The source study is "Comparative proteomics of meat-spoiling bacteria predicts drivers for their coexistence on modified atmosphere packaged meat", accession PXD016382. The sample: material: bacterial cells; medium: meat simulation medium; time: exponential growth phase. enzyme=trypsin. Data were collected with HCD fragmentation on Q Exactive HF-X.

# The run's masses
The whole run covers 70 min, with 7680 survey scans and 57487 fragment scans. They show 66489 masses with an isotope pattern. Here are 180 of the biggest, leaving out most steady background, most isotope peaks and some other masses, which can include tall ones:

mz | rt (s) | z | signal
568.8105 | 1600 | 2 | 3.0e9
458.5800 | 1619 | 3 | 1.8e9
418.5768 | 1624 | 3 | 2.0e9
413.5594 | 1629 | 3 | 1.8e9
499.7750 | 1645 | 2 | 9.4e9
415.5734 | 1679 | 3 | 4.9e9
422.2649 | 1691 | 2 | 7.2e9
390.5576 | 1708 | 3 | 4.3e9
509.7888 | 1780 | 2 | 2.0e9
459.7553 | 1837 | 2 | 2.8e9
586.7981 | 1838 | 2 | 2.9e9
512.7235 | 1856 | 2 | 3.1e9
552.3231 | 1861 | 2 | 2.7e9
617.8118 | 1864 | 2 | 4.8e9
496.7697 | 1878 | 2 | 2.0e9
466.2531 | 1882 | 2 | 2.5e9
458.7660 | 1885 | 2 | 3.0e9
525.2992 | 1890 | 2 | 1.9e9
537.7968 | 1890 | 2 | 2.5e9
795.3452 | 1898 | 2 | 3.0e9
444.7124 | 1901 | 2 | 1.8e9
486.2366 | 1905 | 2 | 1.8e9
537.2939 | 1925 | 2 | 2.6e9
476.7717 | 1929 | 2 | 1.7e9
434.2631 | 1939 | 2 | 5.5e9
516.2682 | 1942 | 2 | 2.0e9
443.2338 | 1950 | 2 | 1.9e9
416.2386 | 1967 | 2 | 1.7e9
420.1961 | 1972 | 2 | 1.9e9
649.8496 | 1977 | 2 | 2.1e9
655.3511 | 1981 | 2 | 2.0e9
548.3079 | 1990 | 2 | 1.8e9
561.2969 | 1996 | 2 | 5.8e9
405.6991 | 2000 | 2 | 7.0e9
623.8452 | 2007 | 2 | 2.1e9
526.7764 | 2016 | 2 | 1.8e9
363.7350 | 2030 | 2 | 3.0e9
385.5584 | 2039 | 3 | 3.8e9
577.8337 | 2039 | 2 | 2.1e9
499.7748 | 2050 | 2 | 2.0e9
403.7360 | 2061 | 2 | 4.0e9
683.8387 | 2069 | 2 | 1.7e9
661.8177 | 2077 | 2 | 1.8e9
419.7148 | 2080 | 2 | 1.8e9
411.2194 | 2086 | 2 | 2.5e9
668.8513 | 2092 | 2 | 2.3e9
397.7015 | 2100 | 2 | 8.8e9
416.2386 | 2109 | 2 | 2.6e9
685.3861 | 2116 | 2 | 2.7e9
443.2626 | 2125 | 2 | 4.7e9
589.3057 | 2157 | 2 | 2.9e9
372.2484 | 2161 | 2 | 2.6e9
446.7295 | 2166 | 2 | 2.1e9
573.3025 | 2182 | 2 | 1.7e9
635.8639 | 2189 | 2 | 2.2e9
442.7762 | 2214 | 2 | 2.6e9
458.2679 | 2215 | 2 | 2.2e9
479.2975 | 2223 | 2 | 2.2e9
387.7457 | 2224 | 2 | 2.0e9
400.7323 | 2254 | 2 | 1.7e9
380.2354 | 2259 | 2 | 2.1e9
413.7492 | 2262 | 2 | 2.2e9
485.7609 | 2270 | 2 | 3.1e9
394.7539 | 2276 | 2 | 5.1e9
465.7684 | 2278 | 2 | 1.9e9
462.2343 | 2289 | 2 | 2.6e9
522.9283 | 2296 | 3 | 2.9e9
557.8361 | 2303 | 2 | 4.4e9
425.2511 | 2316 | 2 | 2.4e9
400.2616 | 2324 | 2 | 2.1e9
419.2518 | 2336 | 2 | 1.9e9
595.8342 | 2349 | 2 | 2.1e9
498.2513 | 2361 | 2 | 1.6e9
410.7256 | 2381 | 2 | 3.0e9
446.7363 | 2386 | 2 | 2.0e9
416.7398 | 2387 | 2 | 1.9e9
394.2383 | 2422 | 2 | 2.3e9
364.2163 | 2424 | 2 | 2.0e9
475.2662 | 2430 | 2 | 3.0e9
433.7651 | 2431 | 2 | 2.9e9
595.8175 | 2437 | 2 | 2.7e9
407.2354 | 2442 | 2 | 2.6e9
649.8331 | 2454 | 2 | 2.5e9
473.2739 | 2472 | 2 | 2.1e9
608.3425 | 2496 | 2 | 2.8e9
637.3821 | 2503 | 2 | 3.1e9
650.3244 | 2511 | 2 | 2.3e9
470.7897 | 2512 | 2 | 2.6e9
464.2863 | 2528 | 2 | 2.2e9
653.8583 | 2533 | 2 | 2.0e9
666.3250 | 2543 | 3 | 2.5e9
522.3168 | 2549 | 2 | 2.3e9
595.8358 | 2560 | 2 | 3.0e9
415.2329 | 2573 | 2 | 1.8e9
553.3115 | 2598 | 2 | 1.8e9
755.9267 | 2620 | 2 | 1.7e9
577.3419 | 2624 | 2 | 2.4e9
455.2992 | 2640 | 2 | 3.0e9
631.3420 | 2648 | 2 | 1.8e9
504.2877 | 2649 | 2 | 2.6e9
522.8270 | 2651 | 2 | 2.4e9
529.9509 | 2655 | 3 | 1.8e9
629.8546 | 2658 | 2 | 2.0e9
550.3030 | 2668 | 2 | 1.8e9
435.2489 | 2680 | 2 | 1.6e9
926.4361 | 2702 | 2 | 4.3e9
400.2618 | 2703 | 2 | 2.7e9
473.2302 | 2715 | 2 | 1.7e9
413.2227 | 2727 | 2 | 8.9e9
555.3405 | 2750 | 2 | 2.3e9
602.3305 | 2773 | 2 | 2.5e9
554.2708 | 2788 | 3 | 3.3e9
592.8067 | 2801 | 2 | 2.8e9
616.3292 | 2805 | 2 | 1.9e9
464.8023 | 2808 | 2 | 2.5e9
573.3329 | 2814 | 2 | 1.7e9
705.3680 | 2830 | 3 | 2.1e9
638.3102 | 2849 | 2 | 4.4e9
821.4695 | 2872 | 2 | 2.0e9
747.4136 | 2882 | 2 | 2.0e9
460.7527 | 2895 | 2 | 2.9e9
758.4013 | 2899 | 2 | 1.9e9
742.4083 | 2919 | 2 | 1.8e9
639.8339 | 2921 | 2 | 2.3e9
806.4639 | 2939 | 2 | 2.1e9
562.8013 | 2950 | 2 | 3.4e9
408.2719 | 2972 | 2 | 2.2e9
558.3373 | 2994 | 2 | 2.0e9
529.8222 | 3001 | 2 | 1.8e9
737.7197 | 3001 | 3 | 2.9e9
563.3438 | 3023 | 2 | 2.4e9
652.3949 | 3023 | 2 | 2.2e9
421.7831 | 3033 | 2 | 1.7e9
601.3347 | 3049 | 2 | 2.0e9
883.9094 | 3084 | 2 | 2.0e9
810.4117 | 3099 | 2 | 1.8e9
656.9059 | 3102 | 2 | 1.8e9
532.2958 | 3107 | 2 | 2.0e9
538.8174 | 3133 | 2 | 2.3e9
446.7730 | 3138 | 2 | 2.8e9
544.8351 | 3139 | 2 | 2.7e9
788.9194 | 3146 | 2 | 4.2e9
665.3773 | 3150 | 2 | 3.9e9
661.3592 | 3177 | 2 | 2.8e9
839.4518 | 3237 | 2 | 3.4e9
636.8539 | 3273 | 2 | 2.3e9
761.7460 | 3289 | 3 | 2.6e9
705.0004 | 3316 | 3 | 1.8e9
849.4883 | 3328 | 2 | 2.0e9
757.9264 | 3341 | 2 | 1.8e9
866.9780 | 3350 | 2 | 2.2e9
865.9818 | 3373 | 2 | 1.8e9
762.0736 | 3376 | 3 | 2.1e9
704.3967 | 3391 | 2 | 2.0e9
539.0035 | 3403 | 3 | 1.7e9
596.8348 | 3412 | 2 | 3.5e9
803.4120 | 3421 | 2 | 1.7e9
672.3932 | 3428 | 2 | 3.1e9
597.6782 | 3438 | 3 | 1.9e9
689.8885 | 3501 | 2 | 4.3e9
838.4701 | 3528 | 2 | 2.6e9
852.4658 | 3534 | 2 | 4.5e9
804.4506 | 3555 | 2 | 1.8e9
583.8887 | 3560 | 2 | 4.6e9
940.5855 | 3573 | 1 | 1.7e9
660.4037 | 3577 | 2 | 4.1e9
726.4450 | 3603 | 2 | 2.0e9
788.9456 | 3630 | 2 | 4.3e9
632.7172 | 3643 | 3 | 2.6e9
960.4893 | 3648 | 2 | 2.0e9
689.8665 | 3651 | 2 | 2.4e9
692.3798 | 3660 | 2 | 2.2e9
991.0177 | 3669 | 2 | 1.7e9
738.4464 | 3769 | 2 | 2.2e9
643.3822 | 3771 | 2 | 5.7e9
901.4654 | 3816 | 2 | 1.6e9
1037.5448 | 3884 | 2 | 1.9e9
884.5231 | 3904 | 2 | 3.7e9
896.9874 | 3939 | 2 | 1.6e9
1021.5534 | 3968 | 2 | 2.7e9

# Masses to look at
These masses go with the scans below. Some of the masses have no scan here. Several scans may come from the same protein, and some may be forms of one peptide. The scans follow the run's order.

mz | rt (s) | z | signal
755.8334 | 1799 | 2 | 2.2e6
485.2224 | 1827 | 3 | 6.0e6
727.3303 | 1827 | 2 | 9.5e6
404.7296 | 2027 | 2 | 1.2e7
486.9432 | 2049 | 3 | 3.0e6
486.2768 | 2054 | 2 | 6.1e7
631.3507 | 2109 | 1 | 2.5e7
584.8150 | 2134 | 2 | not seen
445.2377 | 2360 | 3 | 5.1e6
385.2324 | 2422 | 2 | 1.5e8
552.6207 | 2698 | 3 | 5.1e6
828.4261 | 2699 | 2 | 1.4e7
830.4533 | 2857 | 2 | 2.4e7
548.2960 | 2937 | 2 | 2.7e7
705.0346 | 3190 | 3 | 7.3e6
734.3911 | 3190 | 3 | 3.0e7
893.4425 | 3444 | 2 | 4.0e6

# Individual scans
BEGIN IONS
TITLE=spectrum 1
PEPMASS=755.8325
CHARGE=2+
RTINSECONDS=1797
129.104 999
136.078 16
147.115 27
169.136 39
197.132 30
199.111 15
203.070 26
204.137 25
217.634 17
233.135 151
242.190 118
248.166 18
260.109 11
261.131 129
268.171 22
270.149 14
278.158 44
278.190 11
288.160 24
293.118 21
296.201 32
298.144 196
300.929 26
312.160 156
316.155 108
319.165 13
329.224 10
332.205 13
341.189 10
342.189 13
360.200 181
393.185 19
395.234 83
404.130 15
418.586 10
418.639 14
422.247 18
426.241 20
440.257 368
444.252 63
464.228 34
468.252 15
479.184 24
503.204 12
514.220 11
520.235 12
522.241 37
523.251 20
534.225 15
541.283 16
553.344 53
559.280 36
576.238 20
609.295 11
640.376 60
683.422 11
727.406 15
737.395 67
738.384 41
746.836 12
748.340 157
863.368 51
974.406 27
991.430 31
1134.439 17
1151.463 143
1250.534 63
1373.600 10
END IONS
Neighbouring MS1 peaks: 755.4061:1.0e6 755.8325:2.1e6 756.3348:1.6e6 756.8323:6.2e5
Proposed peptide: M[+15.9949]LVC[+57.0215]QDPEC[+57.0215]NTK
Assignment confidence: secure, 99%
Source protein: DNA topoisomerase 3 (topB, A0A1D2K9H7)
Explained peaks: 147.115 [y1+] | 248.166 [y2+] | 522.241 [y4+] | 748.340 [y6+] | 863.368 [y7+] | 991.430 [y8+] | 1151.463 [y9+] | 576.238 [y9++] | 1250.534 [y10+] | 261.131 [b2+] | 360.200 [b3+] | 520.235 [b4+] | 129.104 [y1-H2O+] | 974.406 [y8-NH3+] | 1134.439 [y9-NH3+] | 197.132 [b2-CH4SO+] | 296.201 [b3-CH4SO+] | 342.189 [b3-H2O+] | 233.135 [a2+] | 332.205 [a3+] | 404.130 [int C[+57.0215]QD]

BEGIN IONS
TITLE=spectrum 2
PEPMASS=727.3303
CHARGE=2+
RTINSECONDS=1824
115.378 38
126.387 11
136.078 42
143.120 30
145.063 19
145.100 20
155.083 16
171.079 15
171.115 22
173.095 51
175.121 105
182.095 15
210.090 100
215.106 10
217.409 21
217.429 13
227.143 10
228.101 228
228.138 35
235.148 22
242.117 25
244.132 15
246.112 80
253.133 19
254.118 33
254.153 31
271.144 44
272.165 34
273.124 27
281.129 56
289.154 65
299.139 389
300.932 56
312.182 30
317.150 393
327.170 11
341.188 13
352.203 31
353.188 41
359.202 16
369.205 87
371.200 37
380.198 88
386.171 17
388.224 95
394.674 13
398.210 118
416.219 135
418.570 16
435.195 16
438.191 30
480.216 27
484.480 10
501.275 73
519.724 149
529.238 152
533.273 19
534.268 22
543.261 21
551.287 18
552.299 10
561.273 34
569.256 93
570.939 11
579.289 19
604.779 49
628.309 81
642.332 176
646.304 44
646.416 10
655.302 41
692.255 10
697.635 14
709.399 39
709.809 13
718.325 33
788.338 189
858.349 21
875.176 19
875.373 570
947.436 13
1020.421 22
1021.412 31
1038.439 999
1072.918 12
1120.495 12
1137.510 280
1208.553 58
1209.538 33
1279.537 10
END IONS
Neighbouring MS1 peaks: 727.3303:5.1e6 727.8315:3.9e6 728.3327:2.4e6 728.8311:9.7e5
Proposed peptide: GSTAVYSC[+57.0215]VC[+57.0215]GHR
Assignment confidence: secure, 99%
Source protein: DNA topoisomerase 3 (topB, A0A1D2K9H7)
Explained peaks: 175.121 [y1+] | 312.182 [y2+] | 369.205 [y3+] | 529.238 [y4+] | 628.309 [y5+] | 788.338 [y6+] | 394.674 [y6++] | 875.373 [y7+] | 438.191 [y7++] | 1038.439 [y8+] | 519.724 [y8++] | 1137.510 [y9+] | 569.256 [y9++] | 1208.553 [y10+] | 604.779 [y10++] | 655.302 [y11++] | 145.063 [b2+] | 246.112 [b3+] | 317.150 [b4+] | 416.219 [b5+] | 579.289 [b6+] | 1279.537 [b12+] | 858.349 [y7-NH3+] | 1020.421 [y8-H2O+] | 1021.412 [y8-NH3+] | 228.101 [b3-H2O+] | 299.139 [b4-H2O+] | 398.210 [b5-H2O+] | 561.273 [b6-H2O+] | 289.154 [a4+] | 388.224 [a5+] | 551.287 [a6+] | 718.325 [precursor-H2O++] | 143.120 [int AV-CO] | 145.100 [int TA-CO] | 155.083 [int TA-H2O] | 171.115 [int AV] | 173.095 [int TA] | 254.153 [int TAV-H2O] | 272.165 [int TAV] | 136.078 [immonium Y]

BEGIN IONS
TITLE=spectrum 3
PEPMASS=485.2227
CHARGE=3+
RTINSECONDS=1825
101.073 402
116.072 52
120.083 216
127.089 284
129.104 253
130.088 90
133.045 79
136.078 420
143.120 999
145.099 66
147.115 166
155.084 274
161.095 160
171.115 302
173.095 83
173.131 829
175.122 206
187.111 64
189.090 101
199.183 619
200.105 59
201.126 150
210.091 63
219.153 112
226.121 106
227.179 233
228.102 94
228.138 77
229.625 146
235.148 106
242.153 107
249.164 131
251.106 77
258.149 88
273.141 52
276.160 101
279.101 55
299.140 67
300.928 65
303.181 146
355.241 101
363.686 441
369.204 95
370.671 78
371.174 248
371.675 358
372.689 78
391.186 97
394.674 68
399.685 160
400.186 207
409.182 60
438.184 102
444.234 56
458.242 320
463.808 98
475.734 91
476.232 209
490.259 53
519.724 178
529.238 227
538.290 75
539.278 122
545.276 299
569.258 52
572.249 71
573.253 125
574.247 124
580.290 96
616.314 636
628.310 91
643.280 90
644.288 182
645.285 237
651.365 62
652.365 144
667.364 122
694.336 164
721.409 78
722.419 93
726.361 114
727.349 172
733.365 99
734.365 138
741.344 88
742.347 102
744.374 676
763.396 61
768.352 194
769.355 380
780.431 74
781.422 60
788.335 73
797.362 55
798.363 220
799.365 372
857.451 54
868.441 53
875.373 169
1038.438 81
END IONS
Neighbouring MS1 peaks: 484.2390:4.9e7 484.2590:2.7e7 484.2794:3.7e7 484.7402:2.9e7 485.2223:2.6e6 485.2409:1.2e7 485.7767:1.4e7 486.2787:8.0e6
Same neutral mass as scan 2, at another charge and at about the same time. The peaks in common include scan 2's y4+, y5+, y6+, y6++, y7+, y8+, y8++ and y9++.
Proposed peptide: GSTAVYSC[+57.0215]VC[+57.0215]GHR
Assignment confidence: probable, 90%
Source protein: DNA topoisomerase 3 (topB, A0A1D2K9H7)
Explained peaks: 175.122 [y1+] | 369.204 [y3+] | 529.238 [y4+] | 628.310 [y5+] | 788.335 [y6+] | 394.674 [y6++] | 875.373 [y7+] | 1038.438 [y8+] | 519.724 [y8++] | 569.258 [y9++] | 228.102 [b3-H2O+] | 299.140 [b4-H2O+] | 133.045 [immonium C(cam)] | 136.078 [immonium Y]
Probably mixed in: GIGPAYM[+15.9949]DK [z=2] - 147.115 [y1+] | 171.115 [b2+] | 228.138 [b3+] | 409.182 [y3+] | 572.249 [y4+] | 643.280 [y5+] | 797.362 [y7+]

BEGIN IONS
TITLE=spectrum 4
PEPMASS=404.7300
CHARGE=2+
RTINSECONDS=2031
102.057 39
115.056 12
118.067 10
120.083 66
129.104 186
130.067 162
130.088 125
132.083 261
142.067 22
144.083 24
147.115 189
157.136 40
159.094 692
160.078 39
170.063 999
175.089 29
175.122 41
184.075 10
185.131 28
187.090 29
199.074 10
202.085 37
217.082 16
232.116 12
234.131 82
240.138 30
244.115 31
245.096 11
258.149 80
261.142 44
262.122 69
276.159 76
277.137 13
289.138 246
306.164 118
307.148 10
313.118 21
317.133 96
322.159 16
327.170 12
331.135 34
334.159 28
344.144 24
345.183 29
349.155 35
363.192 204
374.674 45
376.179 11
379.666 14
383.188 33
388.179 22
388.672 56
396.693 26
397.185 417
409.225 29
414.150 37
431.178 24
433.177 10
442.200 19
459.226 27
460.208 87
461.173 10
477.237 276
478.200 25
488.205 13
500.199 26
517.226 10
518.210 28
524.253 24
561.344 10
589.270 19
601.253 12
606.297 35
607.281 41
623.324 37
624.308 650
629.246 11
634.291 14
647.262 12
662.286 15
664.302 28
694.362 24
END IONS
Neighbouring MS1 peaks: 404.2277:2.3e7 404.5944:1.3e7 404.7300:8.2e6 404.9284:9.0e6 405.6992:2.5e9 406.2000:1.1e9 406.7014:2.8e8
Proposed peptide: IAVDAYR with an M+1 precursor
Assignment confidence: uncertain, 55%
Other possibilities: LAVDYAR with an M+1 precursor [outside chance, 15%]; something else [outside chance, 30%]
The evidence is split between these peptides.
Explained peaks (first sequence): 175.122 [y1+] | 409.225 [y3+] | 524.253 [y4+] | 623.324 [y5+] | 694.362 [y6+] | 185.131 [b2+] | 606.297 [y5-NH3+] | 157.136 [a2+]

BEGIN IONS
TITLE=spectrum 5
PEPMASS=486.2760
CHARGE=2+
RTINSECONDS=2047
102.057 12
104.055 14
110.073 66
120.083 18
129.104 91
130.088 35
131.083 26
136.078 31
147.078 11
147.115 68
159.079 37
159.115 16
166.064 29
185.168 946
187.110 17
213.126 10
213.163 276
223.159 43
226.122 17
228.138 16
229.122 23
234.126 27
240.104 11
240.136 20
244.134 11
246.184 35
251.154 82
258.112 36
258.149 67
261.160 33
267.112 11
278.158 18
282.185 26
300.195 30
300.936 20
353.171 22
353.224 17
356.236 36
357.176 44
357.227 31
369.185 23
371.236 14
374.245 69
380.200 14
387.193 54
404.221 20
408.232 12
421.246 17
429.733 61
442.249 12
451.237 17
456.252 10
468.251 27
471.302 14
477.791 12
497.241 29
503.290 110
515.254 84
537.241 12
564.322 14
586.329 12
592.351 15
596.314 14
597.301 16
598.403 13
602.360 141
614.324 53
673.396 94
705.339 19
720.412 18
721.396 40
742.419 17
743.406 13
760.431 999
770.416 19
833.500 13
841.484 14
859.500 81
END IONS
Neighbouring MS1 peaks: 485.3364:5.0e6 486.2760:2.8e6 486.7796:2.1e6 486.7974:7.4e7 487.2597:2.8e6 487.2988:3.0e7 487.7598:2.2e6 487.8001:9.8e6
Proposed peptide: LHEALFNK
Assignment confidence: probable, 90%
Source protein: Glyoxalase/bleomycin resistance/extradiol dioxygenase family protein (CNY62_04665, A0A1D2LUW3)
Explained peaks: 147.115 [y1+] | 261.160 [y2+] | 408.232 [y3+] | 592.351 [y5+] | 721.396 [y6+] | 429.733 [y7++] | 251.154 [b2+] | 380.200 [b3+] | 451.237 [b4+] | 226.122 [b4++] | 564.322 [b5+] | 129.104 [y1-H2O+] | 130.088 [y1-NH3+] | 244.134 [y2-NH3+] | 404.221 [b7-H2O++] | 223.159 [a2+] | 102.057 [immonium E] | 110.073 [immonium H] | 120.083 [immonium F]
Probably mixed in: LVSAVEQVK [z=2] - 213.163 [b2+] | 246.184 [y2+] | 300.195 [b3+] | 371.236 [b4+] | 374.245 [y3+] | 503.290 [y4+] | 602.360 [y5+] | 673.396 [y6+] | 760.431 [y7+] | 859.500 [y8+]

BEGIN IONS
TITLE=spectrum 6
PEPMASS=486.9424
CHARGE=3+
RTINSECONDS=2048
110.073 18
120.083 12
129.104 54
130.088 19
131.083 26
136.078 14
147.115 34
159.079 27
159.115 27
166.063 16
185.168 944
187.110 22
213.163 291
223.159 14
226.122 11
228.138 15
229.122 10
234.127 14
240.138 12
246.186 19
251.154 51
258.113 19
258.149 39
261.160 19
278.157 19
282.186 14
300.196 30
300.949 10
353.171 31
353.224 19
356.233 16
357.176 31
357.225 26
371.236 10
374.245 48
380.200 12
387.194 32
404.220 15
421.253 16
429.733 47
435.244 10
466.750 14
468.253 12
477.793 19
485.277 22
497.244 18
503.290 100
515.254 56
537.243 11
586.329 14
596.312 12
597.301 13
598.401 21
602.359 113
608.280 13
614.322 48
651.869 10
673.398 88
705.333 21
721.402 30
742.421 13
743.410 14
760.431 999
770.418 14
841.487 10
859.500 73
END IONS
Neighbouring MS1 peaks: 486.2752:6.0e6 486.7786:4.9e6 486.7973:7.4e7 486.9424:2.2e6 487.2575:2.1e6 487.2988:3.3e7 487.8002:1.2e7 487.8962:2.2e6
Proposed peptide: DIQKLHEALFNK with an M+3 precursor
Assignment confidence: favoured, 65%
Other possibilities: DIQ[+0.9840]KLHEALFNK with an M+2 precursor [outside chance, 10%]; something else [outside chance, 25%]
Deamidation and a 13C precursor both add about 1 Da.
Source protein: Glyoxalase/bleomycin resistance/extradiol dioxygenase family protein (CNY62_04665, A0A1D2LUW3), if the peptide is right
Explained peaks (first sequence): 147.115 [y1+] | 261.160 [y2+] | 131.083 [y2++] | 721.402 [y6+] | 429.733 [y7++] | 229.122 [b2+] | 357.176 [b3+] | 485.277 [b4+] | 468.253 [b8++] | 129.104 [y1-H2O+] | 130.088 [y1-NH3+] | 110.073 [immonium H] | 120.083 [immonium F]

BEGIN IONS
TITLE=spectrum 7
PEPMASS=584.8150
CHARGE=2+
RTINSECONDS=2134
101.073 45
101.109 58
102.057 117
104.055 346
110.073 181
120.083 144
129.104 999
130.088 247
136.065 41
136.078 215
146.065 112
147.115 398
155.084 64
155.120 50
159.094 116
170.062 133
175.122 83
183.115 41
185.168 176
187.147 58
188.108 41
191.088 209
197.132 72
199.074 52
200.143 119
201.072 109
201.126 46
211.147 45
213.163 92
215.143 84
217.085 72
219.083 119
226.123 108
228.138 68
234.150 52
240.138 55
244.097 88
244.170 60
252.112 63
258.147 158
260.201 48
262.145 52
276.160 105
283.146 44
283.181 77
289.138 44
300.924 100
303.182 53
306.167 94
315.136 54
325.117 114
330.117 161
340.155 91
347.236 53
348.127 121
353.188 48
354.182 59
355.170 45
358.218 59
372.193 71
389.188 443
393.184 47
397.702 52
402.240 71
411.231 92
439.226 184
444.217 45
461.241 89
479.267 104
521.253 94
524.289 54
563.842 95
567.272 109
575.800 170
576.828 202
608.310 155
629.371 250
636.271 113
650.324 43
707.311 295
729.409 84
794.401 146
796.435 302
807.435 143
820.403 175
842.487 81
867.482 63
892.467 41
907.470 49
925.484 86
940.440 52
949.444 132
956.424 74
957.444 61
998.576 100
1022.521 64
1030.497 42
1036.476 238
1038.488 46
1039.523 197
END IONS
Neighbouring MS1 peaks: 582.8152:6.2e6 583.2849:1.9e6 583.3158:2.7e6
Proposed peptide: KNEPLFYEK with an M+1 precursor
Assignment confidence: secure, 99%
Source protein: VanZ family protein (CNY62_03220, A0A1D2LPM1)
Explained peaks: 147.115 [y1+] | 276.160 [y2+] | 439.226 [y3+] | 796.435 [y6+] | 925.484 [y7+] | 1039.523 [y8+] | 372.193 [b3+] | 729.409 [b6+] | 892.467 [b7+] | 129.104 [y1-H2O+] | 130.088 [y1-NH3+] | 258.147 [y2-H2O+] | 907.470 [y7-H2O+] | 226.123 [b2-NH3+] | 354.182 [b3-H2O+] | 355.170 [b3-NH3+] | 101.109 [a1+] | 575.800 [precursor-NH3++] | 358.218 [int PLF] | 650.324 [int PLFYE] | 102.057 [immonium E] | 120.083 [immonium F] | 136.078 [immonium Y]

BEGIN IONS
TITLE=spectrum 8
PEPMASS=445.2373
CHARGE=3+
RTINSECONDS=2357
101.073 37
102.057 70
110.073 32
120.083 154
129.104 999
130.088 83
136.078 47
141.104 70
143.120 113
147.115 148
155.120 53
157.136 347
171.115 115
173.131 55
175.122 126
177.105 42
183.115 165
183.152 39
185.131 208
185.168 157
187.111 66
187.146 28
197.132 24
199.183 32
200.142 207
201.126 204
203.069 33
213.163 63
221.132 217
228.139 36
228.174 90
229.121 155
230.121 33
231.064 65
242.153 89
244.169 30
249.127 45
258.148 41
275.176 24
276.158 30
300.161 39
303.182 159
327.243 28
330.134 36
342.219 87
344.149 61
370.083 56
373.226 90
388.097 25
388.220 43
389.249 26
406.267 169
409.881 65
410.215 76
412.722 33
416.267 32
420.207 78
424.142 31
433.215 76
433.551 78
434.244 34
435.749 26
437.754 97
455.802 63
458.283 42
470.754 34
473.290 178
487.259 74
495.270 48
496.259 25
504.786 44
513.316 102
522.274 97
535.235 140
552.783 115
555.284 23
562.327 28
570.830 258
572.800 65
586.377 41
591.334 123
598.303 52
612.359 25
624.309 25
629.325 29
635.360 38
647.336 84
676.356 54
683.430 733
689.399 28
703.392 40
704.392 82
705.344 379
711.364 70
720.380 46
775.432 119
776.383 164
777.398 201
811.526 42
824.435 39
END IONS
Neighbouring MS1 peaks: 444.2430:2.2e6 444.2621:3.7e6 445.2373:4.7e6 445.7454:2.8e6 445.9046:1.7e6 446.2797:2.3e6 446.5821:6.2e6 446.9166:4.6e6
Proposed peptide: no peptide assigned

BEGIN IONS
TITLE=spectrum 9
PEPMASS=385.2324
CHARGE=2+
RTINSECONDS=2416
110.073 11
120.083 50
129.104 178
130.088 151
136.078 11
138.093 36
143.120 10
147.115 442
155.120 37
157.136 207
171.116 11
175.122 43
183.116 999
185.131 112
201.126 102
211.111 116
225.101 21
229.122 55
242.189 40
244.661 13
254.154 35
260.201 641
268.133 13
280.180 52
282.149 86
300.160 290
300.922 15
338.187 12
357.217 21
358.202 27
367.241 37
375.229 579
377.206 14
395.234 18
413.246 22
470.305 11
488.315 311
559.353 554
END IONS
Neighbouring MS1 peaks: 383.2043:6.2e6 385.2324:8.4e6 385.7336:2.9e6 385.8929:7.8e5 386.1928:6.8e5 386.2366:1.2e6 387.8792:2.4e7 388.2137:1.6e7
Proposed peptide: [-17.0265]-QVALDLK
Assignment confidence: uncertain, 50%
Other possibilities: [-17.0265]-QVAIDLK [uncertain, 50%]
Mass alone cannot separate the I and L versions.
Source protein: Stress response regulator gls24 homolog (MX635_07815, A0AAW8RDU4, Carnobacterium divergens)
Explained peaks (first sequence): 147.115 [y1+] | 260.201 [y2+] | 375.229 [y3+] | 488.315 [y4+] | 244.661 [y4++] | 559.353 [y5+] | 280.180 [y5++] | 211.111 [b2+] | 282.149 [b3+] | 395.234 [b4+] | 129.104 [y1-H2O+] | 130.088 [y1-NH3+] | 242.189 [y2-H2O+] | 357.217 [y3-H2O+] | 358.202 [y3-NH3+] | 470.305 [y4-H2O+] | 183.116 [a2+] | 254.154 [a3+] | 367.241 [a4+] | 143.120 [int VA-CO] | 157.136 [int AL-CO] | 171.116 [int VA] | 185.131 [int AL] | 201.126 [int LD-CO] | 229.122 [int LD] | 300.160 [int ALD] | 413.246 [int ALDL]

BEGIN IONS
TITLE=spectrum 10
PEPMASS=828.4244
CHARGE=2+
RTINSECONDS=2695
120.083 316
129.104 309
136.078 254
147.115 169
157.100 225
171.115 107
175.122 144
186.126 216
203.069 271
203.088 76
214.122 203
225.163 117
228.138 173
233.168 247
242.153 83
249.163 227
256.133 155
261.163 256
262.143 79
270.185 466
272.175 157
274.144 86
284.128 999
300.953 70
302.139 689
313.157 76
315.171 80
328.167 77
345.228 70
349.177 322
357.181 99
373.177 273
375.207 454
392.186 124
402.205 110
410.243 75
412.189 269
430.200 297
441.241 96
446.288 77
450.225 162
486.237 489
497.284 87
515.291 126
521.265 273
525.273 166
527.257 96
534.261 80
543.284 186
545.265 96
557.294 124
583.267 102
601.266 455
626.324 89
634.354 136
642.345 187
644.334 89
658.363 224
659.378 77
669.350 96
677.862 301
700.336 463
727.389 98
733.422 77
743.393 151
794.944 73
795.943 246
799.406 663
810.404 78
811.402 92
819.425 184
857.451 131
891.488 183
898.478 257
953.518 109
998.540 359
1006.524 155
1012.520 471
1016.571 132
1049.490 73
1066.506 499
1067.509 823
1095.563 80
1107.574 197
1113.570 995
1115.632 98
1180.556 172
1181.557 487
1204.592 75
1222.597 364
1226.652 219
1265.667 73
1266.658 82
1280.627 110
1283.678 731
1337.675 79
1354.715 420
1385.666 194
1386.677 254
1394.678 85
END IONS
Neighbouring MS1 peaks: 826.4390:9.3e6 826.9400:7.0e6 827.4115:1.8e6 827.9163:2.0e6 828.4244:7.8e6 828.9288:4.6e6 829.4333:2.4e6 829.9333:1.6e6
Proposed peptide: DSVAGLTNVVVDHSDK
Assignment confidence: secure, 99%
Source protein: Phosphopantetheine adenylyltransferase (coaD, A0A291C119)
Explained peaks: 147.115 [y1+] | 262.143 [y2+] | 349.177 [y3+] | 486.237 [y4+] | 601.266 [y5+] | 700.336 [y6+] | 799.406 [y7+] | 898.478 [y8+] | 1012.520 [y9+] | 1113.570 [y10+] | 557.294 [y10++] | 1226.652 [y11+] | 1283.678 [y12+] | 642.345 [y12++] | 1354.715 [y13+] | 677.862 [y13++] | 203.069 [b2+] | 302.139 [b3+] | 373.177 [b4+] | 430.200 [b5+] | 543.284 [b6+] | 644.334 [b7+] | 857.451 [b9+] | 129.104 [y1-H2O+] | 1095.563 [y10-H2O+] | 1265.667 [y12-H2O+] | 1266.658 [y12-NH3+] | 669.350 [y13-NH3++] | 284.128 [b3-H2O+] | 412.189 [b5-H2O+] | 525.273 [b6-H2O+] | 626.324 [b7-H2O+] | 274.144 [a3+] | 402.205 [a5+] | 515.291 [a6+] | 819.425 [precursor-H2O++] | 171.115 [int VA] | 186.126 [int NV-CO] | 214.122 [int NV] | 228.138 [int VAG] | 242.153 [int AGL] | 315.171 [int TNV]

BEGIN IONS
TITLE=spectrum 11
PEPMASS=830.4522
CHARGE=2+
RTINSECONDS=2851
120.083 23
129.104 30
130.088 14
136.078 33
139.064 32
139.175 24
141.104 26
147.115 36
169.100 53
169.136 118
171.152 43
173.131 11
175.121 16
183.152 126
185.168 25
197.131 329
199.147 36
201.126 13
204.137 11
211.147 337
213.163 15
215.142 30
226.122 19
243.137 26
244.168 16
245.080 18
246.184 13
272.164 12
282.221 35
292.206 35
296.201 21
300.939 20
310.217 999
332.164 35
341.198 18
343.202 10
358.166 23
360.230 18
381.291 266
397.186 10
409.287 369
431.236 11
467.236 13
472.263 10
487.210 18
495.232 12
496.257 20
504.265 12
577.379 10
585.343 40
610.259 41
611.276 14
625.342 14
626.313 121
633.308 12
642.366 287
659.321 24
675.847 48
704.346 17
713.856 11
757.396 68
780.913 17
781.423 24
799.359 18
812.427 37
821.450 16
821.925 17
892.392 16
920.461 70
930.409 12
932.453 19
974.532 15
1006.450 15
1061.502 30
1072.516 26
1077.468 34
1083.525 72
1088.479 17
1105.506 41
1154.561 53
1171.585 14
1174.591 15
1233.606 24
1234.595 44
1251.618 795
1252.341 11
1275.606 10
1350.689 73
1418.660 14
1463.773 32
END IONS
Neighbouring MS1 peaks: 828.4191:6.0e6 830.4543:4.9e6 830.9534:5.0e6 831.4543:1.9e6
Proposed peptide: VPIVPAYYDGPQNVK
Assignment confidence: secure, 99%
Source protein: 1-acyl-sn-glycerol-3-phosphate acyltransferase (plsC, A0A1D2KTF0)
Explained peaks: 147.115 [y1+] | 246.184 [y2+] | 360.230 [y3+] | 585.343 [y5+] | 642.366 [y6+] | 757.396 [y7+] | 920.461 [y8+] | 1083.525 [y9+] | 1154.561 [y10+] | 1251.618 [y11+] | 626.313 [y11++] | 1350.689 [y12+] | 675.847 [y12++] | 1463.773 [y13+] | 780.913 [y14++] | 197.131 [b2+] | 310.217 [b3+] | 409.287 [b4+] | 577.379 [b6+] | 129.104 [y1-H2O+] | 130.088 [y1-NH3+] | 343.202 [y3-NH3+] | 625.342 [y6-NH3+] | 1233.606 [y11-H2O+] | 1234.595 [y11-NH3+] | 292.206 [b3-H2O+] | 169.136 [a2+] | 282.221 [a3+] | 381.291 [a4+] | 821.450 [precursor-H2O++] | 141.104 [int PA-CO] | 169.100 [int PA] | 183.152 [int PI-CO] | 185.168 [int IV-CO] | 211.147 [int PI] | 213.163 [int IV] | 226.122 [int PQ] | 332.164 [int PAY] | 397.186 [int GPQN] | 431.236 [int VPAY] | 495.232 [int PAYY] | 610.259 [int PAYYD] | 136.078 [immonium Y]
Probably mixed in: TVAFAVGDGALPSNEGR [z=2] - 175.121 [y1+] | 201.126 [b2+] | 272.164 [b3+] | 659.321 [y6+] | 1072.516 [y11+] | 1171.585 [y12+]

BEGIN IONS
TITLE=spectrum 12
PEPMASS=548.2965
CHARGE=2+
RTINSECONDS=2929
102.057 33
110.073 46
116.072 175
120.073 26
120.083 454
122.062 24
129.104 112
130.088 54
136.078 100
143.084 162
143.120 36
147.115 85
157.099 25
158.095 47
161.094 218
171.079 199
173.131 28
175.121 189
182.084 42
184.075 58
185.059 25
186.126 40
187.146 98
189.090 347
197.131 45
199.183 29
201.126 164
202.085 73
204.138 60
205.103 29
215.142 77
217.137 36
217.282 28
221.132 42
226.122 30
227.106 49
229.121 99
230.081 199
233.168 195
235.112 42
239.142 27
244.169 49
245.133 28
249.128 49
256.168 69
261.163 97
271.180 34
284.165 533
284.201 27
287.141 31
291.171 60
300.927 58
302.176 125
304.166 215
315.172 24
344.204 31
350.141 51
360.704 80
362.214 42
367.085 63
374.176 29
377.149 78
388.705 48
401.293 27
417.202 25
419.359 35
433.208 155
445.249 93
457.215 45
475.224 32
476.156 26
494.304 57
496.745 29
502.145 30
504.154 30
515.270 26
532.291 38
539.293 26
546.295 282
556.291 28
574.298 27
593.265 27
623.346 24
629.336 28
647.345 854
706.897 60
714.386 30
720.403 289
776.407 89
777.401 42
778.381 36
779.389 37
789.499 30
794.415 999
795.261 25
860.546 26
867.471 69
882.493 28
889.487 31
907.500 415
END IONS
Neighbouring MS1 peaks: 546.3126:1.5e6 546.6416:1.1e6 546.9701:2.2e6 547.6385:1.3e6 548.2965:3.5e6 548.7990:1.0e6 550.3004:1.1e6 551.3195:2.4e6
Proposed peptide: STLFTLEER
Assignment confidence: secure, 99%
Source protein: Phosphopantetheine adenylyltransferase (coaD, A0A291C119)
Explained peaks: 175.121 [y1+] | 304.166 [y2+] | 433.208 [y3+] | 546.295 [y4+] | 647.345 [y5+] | 794.415 [y6+] | 907.500 [y7+] | 189.090 [b2+] | 302.176 [b3+] | 158.095 [y1-NH3+] | 287.141 [y2-NH3+] | 629.336 [y5-H2O+] | 315.172 [y5-H2O++] | 776.407 [y6-H2O+] | 388.705 [y6-H2O++] | 889.487 [y7-H2O+] | 445.249 [y7-H2O++] | 171.079 [b2-H2O+] | 284.165 [b3-H2O+] | 161.094 [a2+] | 539.293 [precursor-H2O++] | 187.146 [int TL-CO] | 197.131 [int TL-H2O] | 215.142 [int TL] | 221.132 [int FT-CO] | 233.168 [int LF-CO] | 249.128 [int FT] | 261.163 [int LF] | 344.204 [int TLF-H2O] | 362.214 [int TLF] | 102.057 [immonium E] | 120.083 [immonium F]

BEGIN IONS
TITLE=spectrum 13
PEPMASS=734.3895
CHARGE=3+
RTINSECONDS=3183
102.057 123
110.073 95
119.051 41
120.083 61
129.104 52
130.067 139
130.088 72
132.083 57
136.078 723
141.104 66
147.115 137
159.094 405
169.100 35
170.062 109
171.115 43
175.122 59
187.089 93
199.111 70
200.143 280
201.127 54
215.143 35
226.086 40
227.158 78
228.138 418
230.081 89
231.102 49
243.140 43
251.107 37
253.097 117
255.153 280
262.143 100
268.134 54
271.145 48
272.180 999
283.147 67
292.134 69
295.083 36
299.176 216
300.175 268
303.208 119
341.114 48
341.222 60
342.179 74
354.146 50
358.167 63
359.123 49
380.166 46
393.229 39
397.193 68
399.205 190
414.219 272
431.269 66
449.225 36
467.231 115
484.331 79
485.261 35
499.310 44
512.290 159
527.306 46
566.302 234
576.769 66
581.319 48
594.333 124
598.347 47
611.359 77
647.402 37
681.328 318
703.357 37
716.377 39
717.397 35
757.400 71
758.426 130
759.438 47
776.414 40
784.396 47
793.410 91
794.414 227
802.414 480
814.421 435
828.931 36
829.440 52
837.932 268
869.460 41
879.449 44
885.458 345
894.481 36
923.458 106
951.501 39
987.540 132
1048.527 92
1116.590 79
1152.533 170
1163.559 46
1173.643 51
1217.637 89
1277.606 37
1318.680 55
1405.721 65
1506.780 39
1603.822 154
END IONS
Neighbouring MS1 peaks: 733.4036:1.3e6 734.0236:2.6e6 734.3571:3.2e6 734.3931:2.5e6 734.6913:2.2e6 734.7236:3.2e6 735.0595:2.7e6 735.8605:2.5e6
Proposed peptide: WINIAPTSTTETQFVLHDK
Assignment confidence: secure, 99%
Source protein: Glyoxalase/bleomycin resistance/extradiol dioxygenase family protein (CNY62_04665, A0A1D2LUW3)
Explained peaks: 147.115 [y1+] | 262.143 [y2+] | 399.205 [y3+] | 512.290 [y4+] | 611.359 [y5+] | 758.426 [y6+] | 987.540 [y8+] | 1116.590 [y9+] | 1217.637 [y10+] | 1318.680 [y11+] | 1405.721 [y12+] | 703.357 [y12++] | 1506.780 [y13+] | 1603.822 [y14+] | 802.414 [y14++] | 837.932 [y15++] | 894.481 [y16++] | 951.501 [y17++] | 300.175 [b2+] | 414.219 [b3+] | 527.306 [b4+] | 598.347 [b5+] | 129.104 [y1-H2O+] | 130.088 [y1-NH3+] | 594.333 [y5-NH3+] | 869.460 [y7-NH3+] | 793.410 [y14-H2O++] | 828.931 [y15-H2O++] | 397.193 [b3-NH3+] | 581.319 [b5-NH3+] | 272.180 [a2+] | 499.310 [a4+] | 141.104 [int AP-CO] | 169.100 [int AP] | 171.115 [int PT-CO] | 199.111 [int PT] | 200.143 [int IN-CO] | 228.138 [int IN] | 231.102 [int TE] | 299.176 [int NIA] | 341.222 [int INI] | 102.057 [immonium E] | 110.073 [immonium H] | 120.083 [immonium F] | 159.094 [immonium W] | 829.440 [y15-H2O++ M+1]
Probably mixed in: HDTLVDLENDYAGYYQGVK [z=3] - 253.097 [b2+] | 303.208 [y3+] | 354.146 [b3+] | 431.269 [y4+] | 467.231 [b4+] | 566.302 [b5+] | 681.328 [b6+] | 757.400 [y6+] | 794.414 [b7+] | 814.421 [y7+] | 885.458 [y8+] | 923.458 [b8+] | 1048.527 [y9+] | 1152.533 [b10+] | 1163.559 [y10+] | 1277.606 [y11+]

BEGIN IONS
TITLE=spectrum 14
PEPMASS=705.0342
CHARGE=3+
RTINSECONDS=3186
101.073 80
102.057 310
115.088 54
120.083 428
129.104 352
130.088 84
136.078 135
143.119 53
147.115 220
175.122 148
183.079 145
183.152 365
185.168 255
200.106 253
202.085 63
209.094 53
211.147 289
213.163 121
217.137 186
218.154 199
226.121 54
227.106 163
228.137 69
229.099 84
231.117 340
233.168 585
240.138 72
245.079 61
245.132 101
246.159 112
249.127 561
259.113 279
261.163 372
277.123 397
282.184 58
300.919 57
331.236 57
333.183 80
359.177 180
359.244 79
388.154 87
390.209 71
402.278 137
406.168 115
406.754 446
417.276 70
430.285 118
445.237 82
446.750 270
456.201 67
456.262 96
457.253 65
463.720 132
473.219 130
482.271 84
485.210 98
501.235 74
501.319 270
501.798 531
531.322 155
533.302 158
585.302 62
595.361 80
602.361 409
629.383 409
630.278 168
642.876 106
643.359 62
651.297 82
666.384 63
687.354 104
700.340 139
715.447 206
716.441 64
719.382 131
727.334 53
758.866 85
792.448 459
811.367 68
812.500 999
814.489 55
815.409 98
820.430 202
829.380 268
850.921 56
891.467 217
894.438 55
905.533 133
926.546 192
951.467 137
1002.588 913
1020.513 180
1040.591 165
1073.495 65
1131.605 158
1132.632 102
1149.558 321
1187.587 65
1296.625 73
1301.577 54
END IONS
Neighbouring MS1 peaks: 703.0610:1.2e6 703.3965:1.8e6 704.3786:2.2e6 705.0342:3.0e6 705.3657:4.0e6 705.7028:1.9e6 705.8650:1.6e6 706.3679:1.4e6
Proposed peptide: AQKQEDEPFNNPLAEALAK
Assignment confidence: secure, 99%
Source protein: DNA topoisomerase 3 (topB, A0A1D2K9H7)
Explained peaks: 147.115 [y1+] | 218.154 [y2+] | 331.236 [y3+] | 402.278 [y4+] | 531.322 [y5+] | 602.361 [y6+] | 715.447 [y7+] | 812.500 [y8+] | 406.754 [y8++] | 926.546 [y9+] | 1040.591 [y10+] | 200.106 [b2+] | 456.262 [b4+] | 585.302 [b5+] | 700.340 [b6+] | 829.380 [b7+] | 463.720 [b8++] | 1073.495 [b9+] | 1301.577 [b11+] | 651.297 [b11++] | 129.104 [y1-H2O+] | 130.088 [y1-NH3+] | 183.079 [b2-NH3+] | 811.367 [b7-H2O+] | 282.184 [int PLA] | 359.177 [int PFN] | 473.219 [int PFNN] | 482.271 [int PLAEA] | 501.235 [int KQED] | 101.073 [immonium Q] | 102.057 [immonium E] | 120.083 [immonium F]
Probably mixed in: EFEPLYQAALAR [z=2] - 175.122 [y1+] | 246.159 [y2+] | 277.123 [b2+] | 359.244 [y3+] | 406.168 [b3+] | 430.285 [y4+] | 501.319 [y5+] | 629.383 [y6+] | 792.448 [y7+] | 905.533 [y8+] | 1002.588 [y9+]

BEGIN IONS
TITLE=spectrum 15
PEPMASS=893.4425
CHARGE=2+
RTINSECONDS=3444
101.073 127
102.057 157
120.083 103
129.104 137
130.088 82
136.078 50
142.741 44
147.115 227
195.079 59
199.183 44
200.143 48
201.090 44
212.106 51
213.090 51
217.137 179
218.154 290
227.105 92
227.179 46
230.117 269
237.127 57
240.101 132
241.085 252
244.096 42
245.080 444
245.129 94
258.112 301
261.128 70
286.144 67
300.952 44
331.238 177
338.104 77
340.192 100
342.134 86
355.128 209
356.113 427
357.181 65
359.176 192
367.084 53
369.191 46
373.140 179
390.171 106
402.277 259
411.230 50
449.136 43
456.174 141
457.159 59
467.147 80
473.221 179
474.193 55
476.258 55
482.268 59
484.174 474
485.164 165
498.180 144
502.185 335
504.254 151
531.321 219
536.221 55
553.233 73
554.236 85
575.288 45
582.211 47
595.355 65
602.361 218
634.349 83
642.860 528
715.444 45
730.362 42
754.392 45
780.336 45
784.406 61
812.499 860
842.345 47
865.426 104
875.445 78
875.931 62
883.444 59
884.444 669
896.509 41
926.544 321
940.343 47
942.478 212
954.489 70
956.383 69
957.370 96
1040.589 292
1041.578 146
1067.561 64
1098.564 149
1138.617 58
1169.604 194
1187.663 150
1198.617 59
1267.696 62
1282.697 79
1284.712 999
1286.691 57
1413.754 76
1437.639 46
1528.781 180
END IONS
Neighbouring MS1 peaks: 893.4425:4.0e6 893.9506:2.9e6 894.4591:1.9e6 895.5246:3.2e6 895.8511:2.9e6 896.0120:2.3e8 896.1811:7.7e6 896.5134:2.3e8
Against scan 14, the neutral mass is about 327.21 Da lighter. Recurring here: that scan's y3+, y4+, y5+, y6+, y7+, y8+, y9+ and y10+.
Proposed peptide: QEDEPFNNPLAEALAK
Assignment confidence: probable, 90%
Source protein: DNA topoisomerase 3 (topB, A0A1D2K9H7)
Explained peaks: 147.115 [y1+] | 218.154 [y2+] | 331.238 [y3+] | 402.277 [y4+] | 531.321 [y5+] | 602.361 [y6+] | 715.444 [y7+] | 812.499 [y8+] | 926.544 [y9+] | 1040.589 [y10+] | 1187.663 [y11+] | 1284.712 [y12+] | 642.860 [y12++] | 1413.754 [y13+] | 1528.781 [y14+] | 258.112 [b2+] | 373.140 [b3+] | 502.185 [b4+] | 129.104 [y1-H2O+] | 130.088 [y1-NH3+] | 200.143 [y2-H2O+] | 1267.696 [y12-NH3+] | 634.349 [y12-NH3++] | 240.101 [b2-H2O+] | 241.085 [b2-NH3+] | 355.128 [b3-H2O+] | 356.113 [b3-NH3+] | 484.174 [b4-H2O+] | 582.211 [b5-NH3+] | 842.345 [b7-H2O+] | 956.383 [b8-H2O+] | 957.370 [b8-NH3+] | 1437.639 [b13-H2O+] | 101.073 [a1+] | 230.117 [a2+] | 474.193 [a4+] | 884.444 [precursor-H2O++] | 201.090 [int AE] | 212.106 [int NP] | 217.137 [int PF-CO] | 227.105 [int EP] | 245.080 [int ED] | 245.129 [int PF] | 342.134 [int DEP] | 359.176 [int PFN] | 411.230 [int PLAE] | 473.221 [int PFNN] | 482.268 [int PLAEA] | 595.355 [int PLAEAL] | 102.057 [immonium E] | 120.083 [immonium F]

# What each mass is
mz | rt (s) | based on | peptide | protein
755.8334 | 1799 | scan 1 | M[+15.9949]LVC[+57.0215]QDPEC[+57.0215]NTK | topB
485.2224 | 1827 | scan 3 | GSTAVYSC[+57.0215]VC[+57.0215]GHR | topB
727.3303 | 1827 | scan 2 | GSTAVYSC[+57.0215]VC[+57.0215]GHR | topB
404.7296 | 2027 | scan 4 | IAVDAYR with an M+1 precursor (uncertain) | -
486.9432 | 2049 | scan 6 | DIQKLHEALFNK with an M+3 precursor (uncertain) | Glyoxalase/bleomycin resistance/extradiol dioxygenase family protein (A0A1D2LUW3), if the peptide is right
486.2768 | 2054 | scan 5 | LHEALFNK | Glyoxalase/bleomycin resistance/extradiol dioxygenase family protein (A0A1D2LUW3)
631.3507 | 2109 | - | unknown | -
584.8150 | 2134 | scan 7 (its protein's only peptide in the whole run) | KNEPLFYEK with an M+1 precursor | VanZ family protein (A0A1D2LPM1) (rests on one peptide)
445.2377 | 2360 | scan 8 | unknown | -
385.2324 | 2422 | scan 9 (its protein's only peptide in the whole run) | [-17.0265]-QVALDLK (I or L uncertain) | Stress response regulator gls24 homolog (A0AAW8RDU4) (rests on one peptide)
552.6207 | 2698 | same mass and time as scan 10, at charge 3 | DSVAGLTNVVVDHSDK | coaD
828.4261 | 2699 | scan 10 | DSVAGLTNVVVDHSDK | coaD
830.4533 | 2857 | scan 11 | VPIVPAYYDGPQNVK | plsC
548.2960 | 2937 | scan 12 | STLFTLEER | coaD
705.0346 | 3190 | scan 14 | AQKQEDEPFNNPLAEALAK | topB
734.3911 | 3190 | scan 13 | WINIAPTSTTETQFVLHDK | Glyoxalase/bleomycin resistance/extradiol dioxygenase family protein (A0A1D2LUW3)
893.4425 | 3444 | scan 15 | QEDEPFNNPLAEALAK | topB

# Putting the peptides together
- Scans 1, 2, 3, 14 and 15: 4 peptides of DNA topoisomerase 3 (topB, A0A1D2K9H7). These scans cover residues 620-631, 655-667 and 696-714 of its 721 residues.
- Scans 5 and 13: 2 peptides of Glyoxalase/bleomycin resistance/extradiol dioxygenase family protein (CNY62_04665, A0A1D2LUW3). These scans cover residues 41-59 and 86-93 of its 124 residues. Scan 6 may belong here too.
- Scans 10 and 12: 2 peptides of Phosphopantetheine adenylyltransferase (coaD, A0A291C119). These scans cover residues 44-52 and 58-73 of its 164 residues.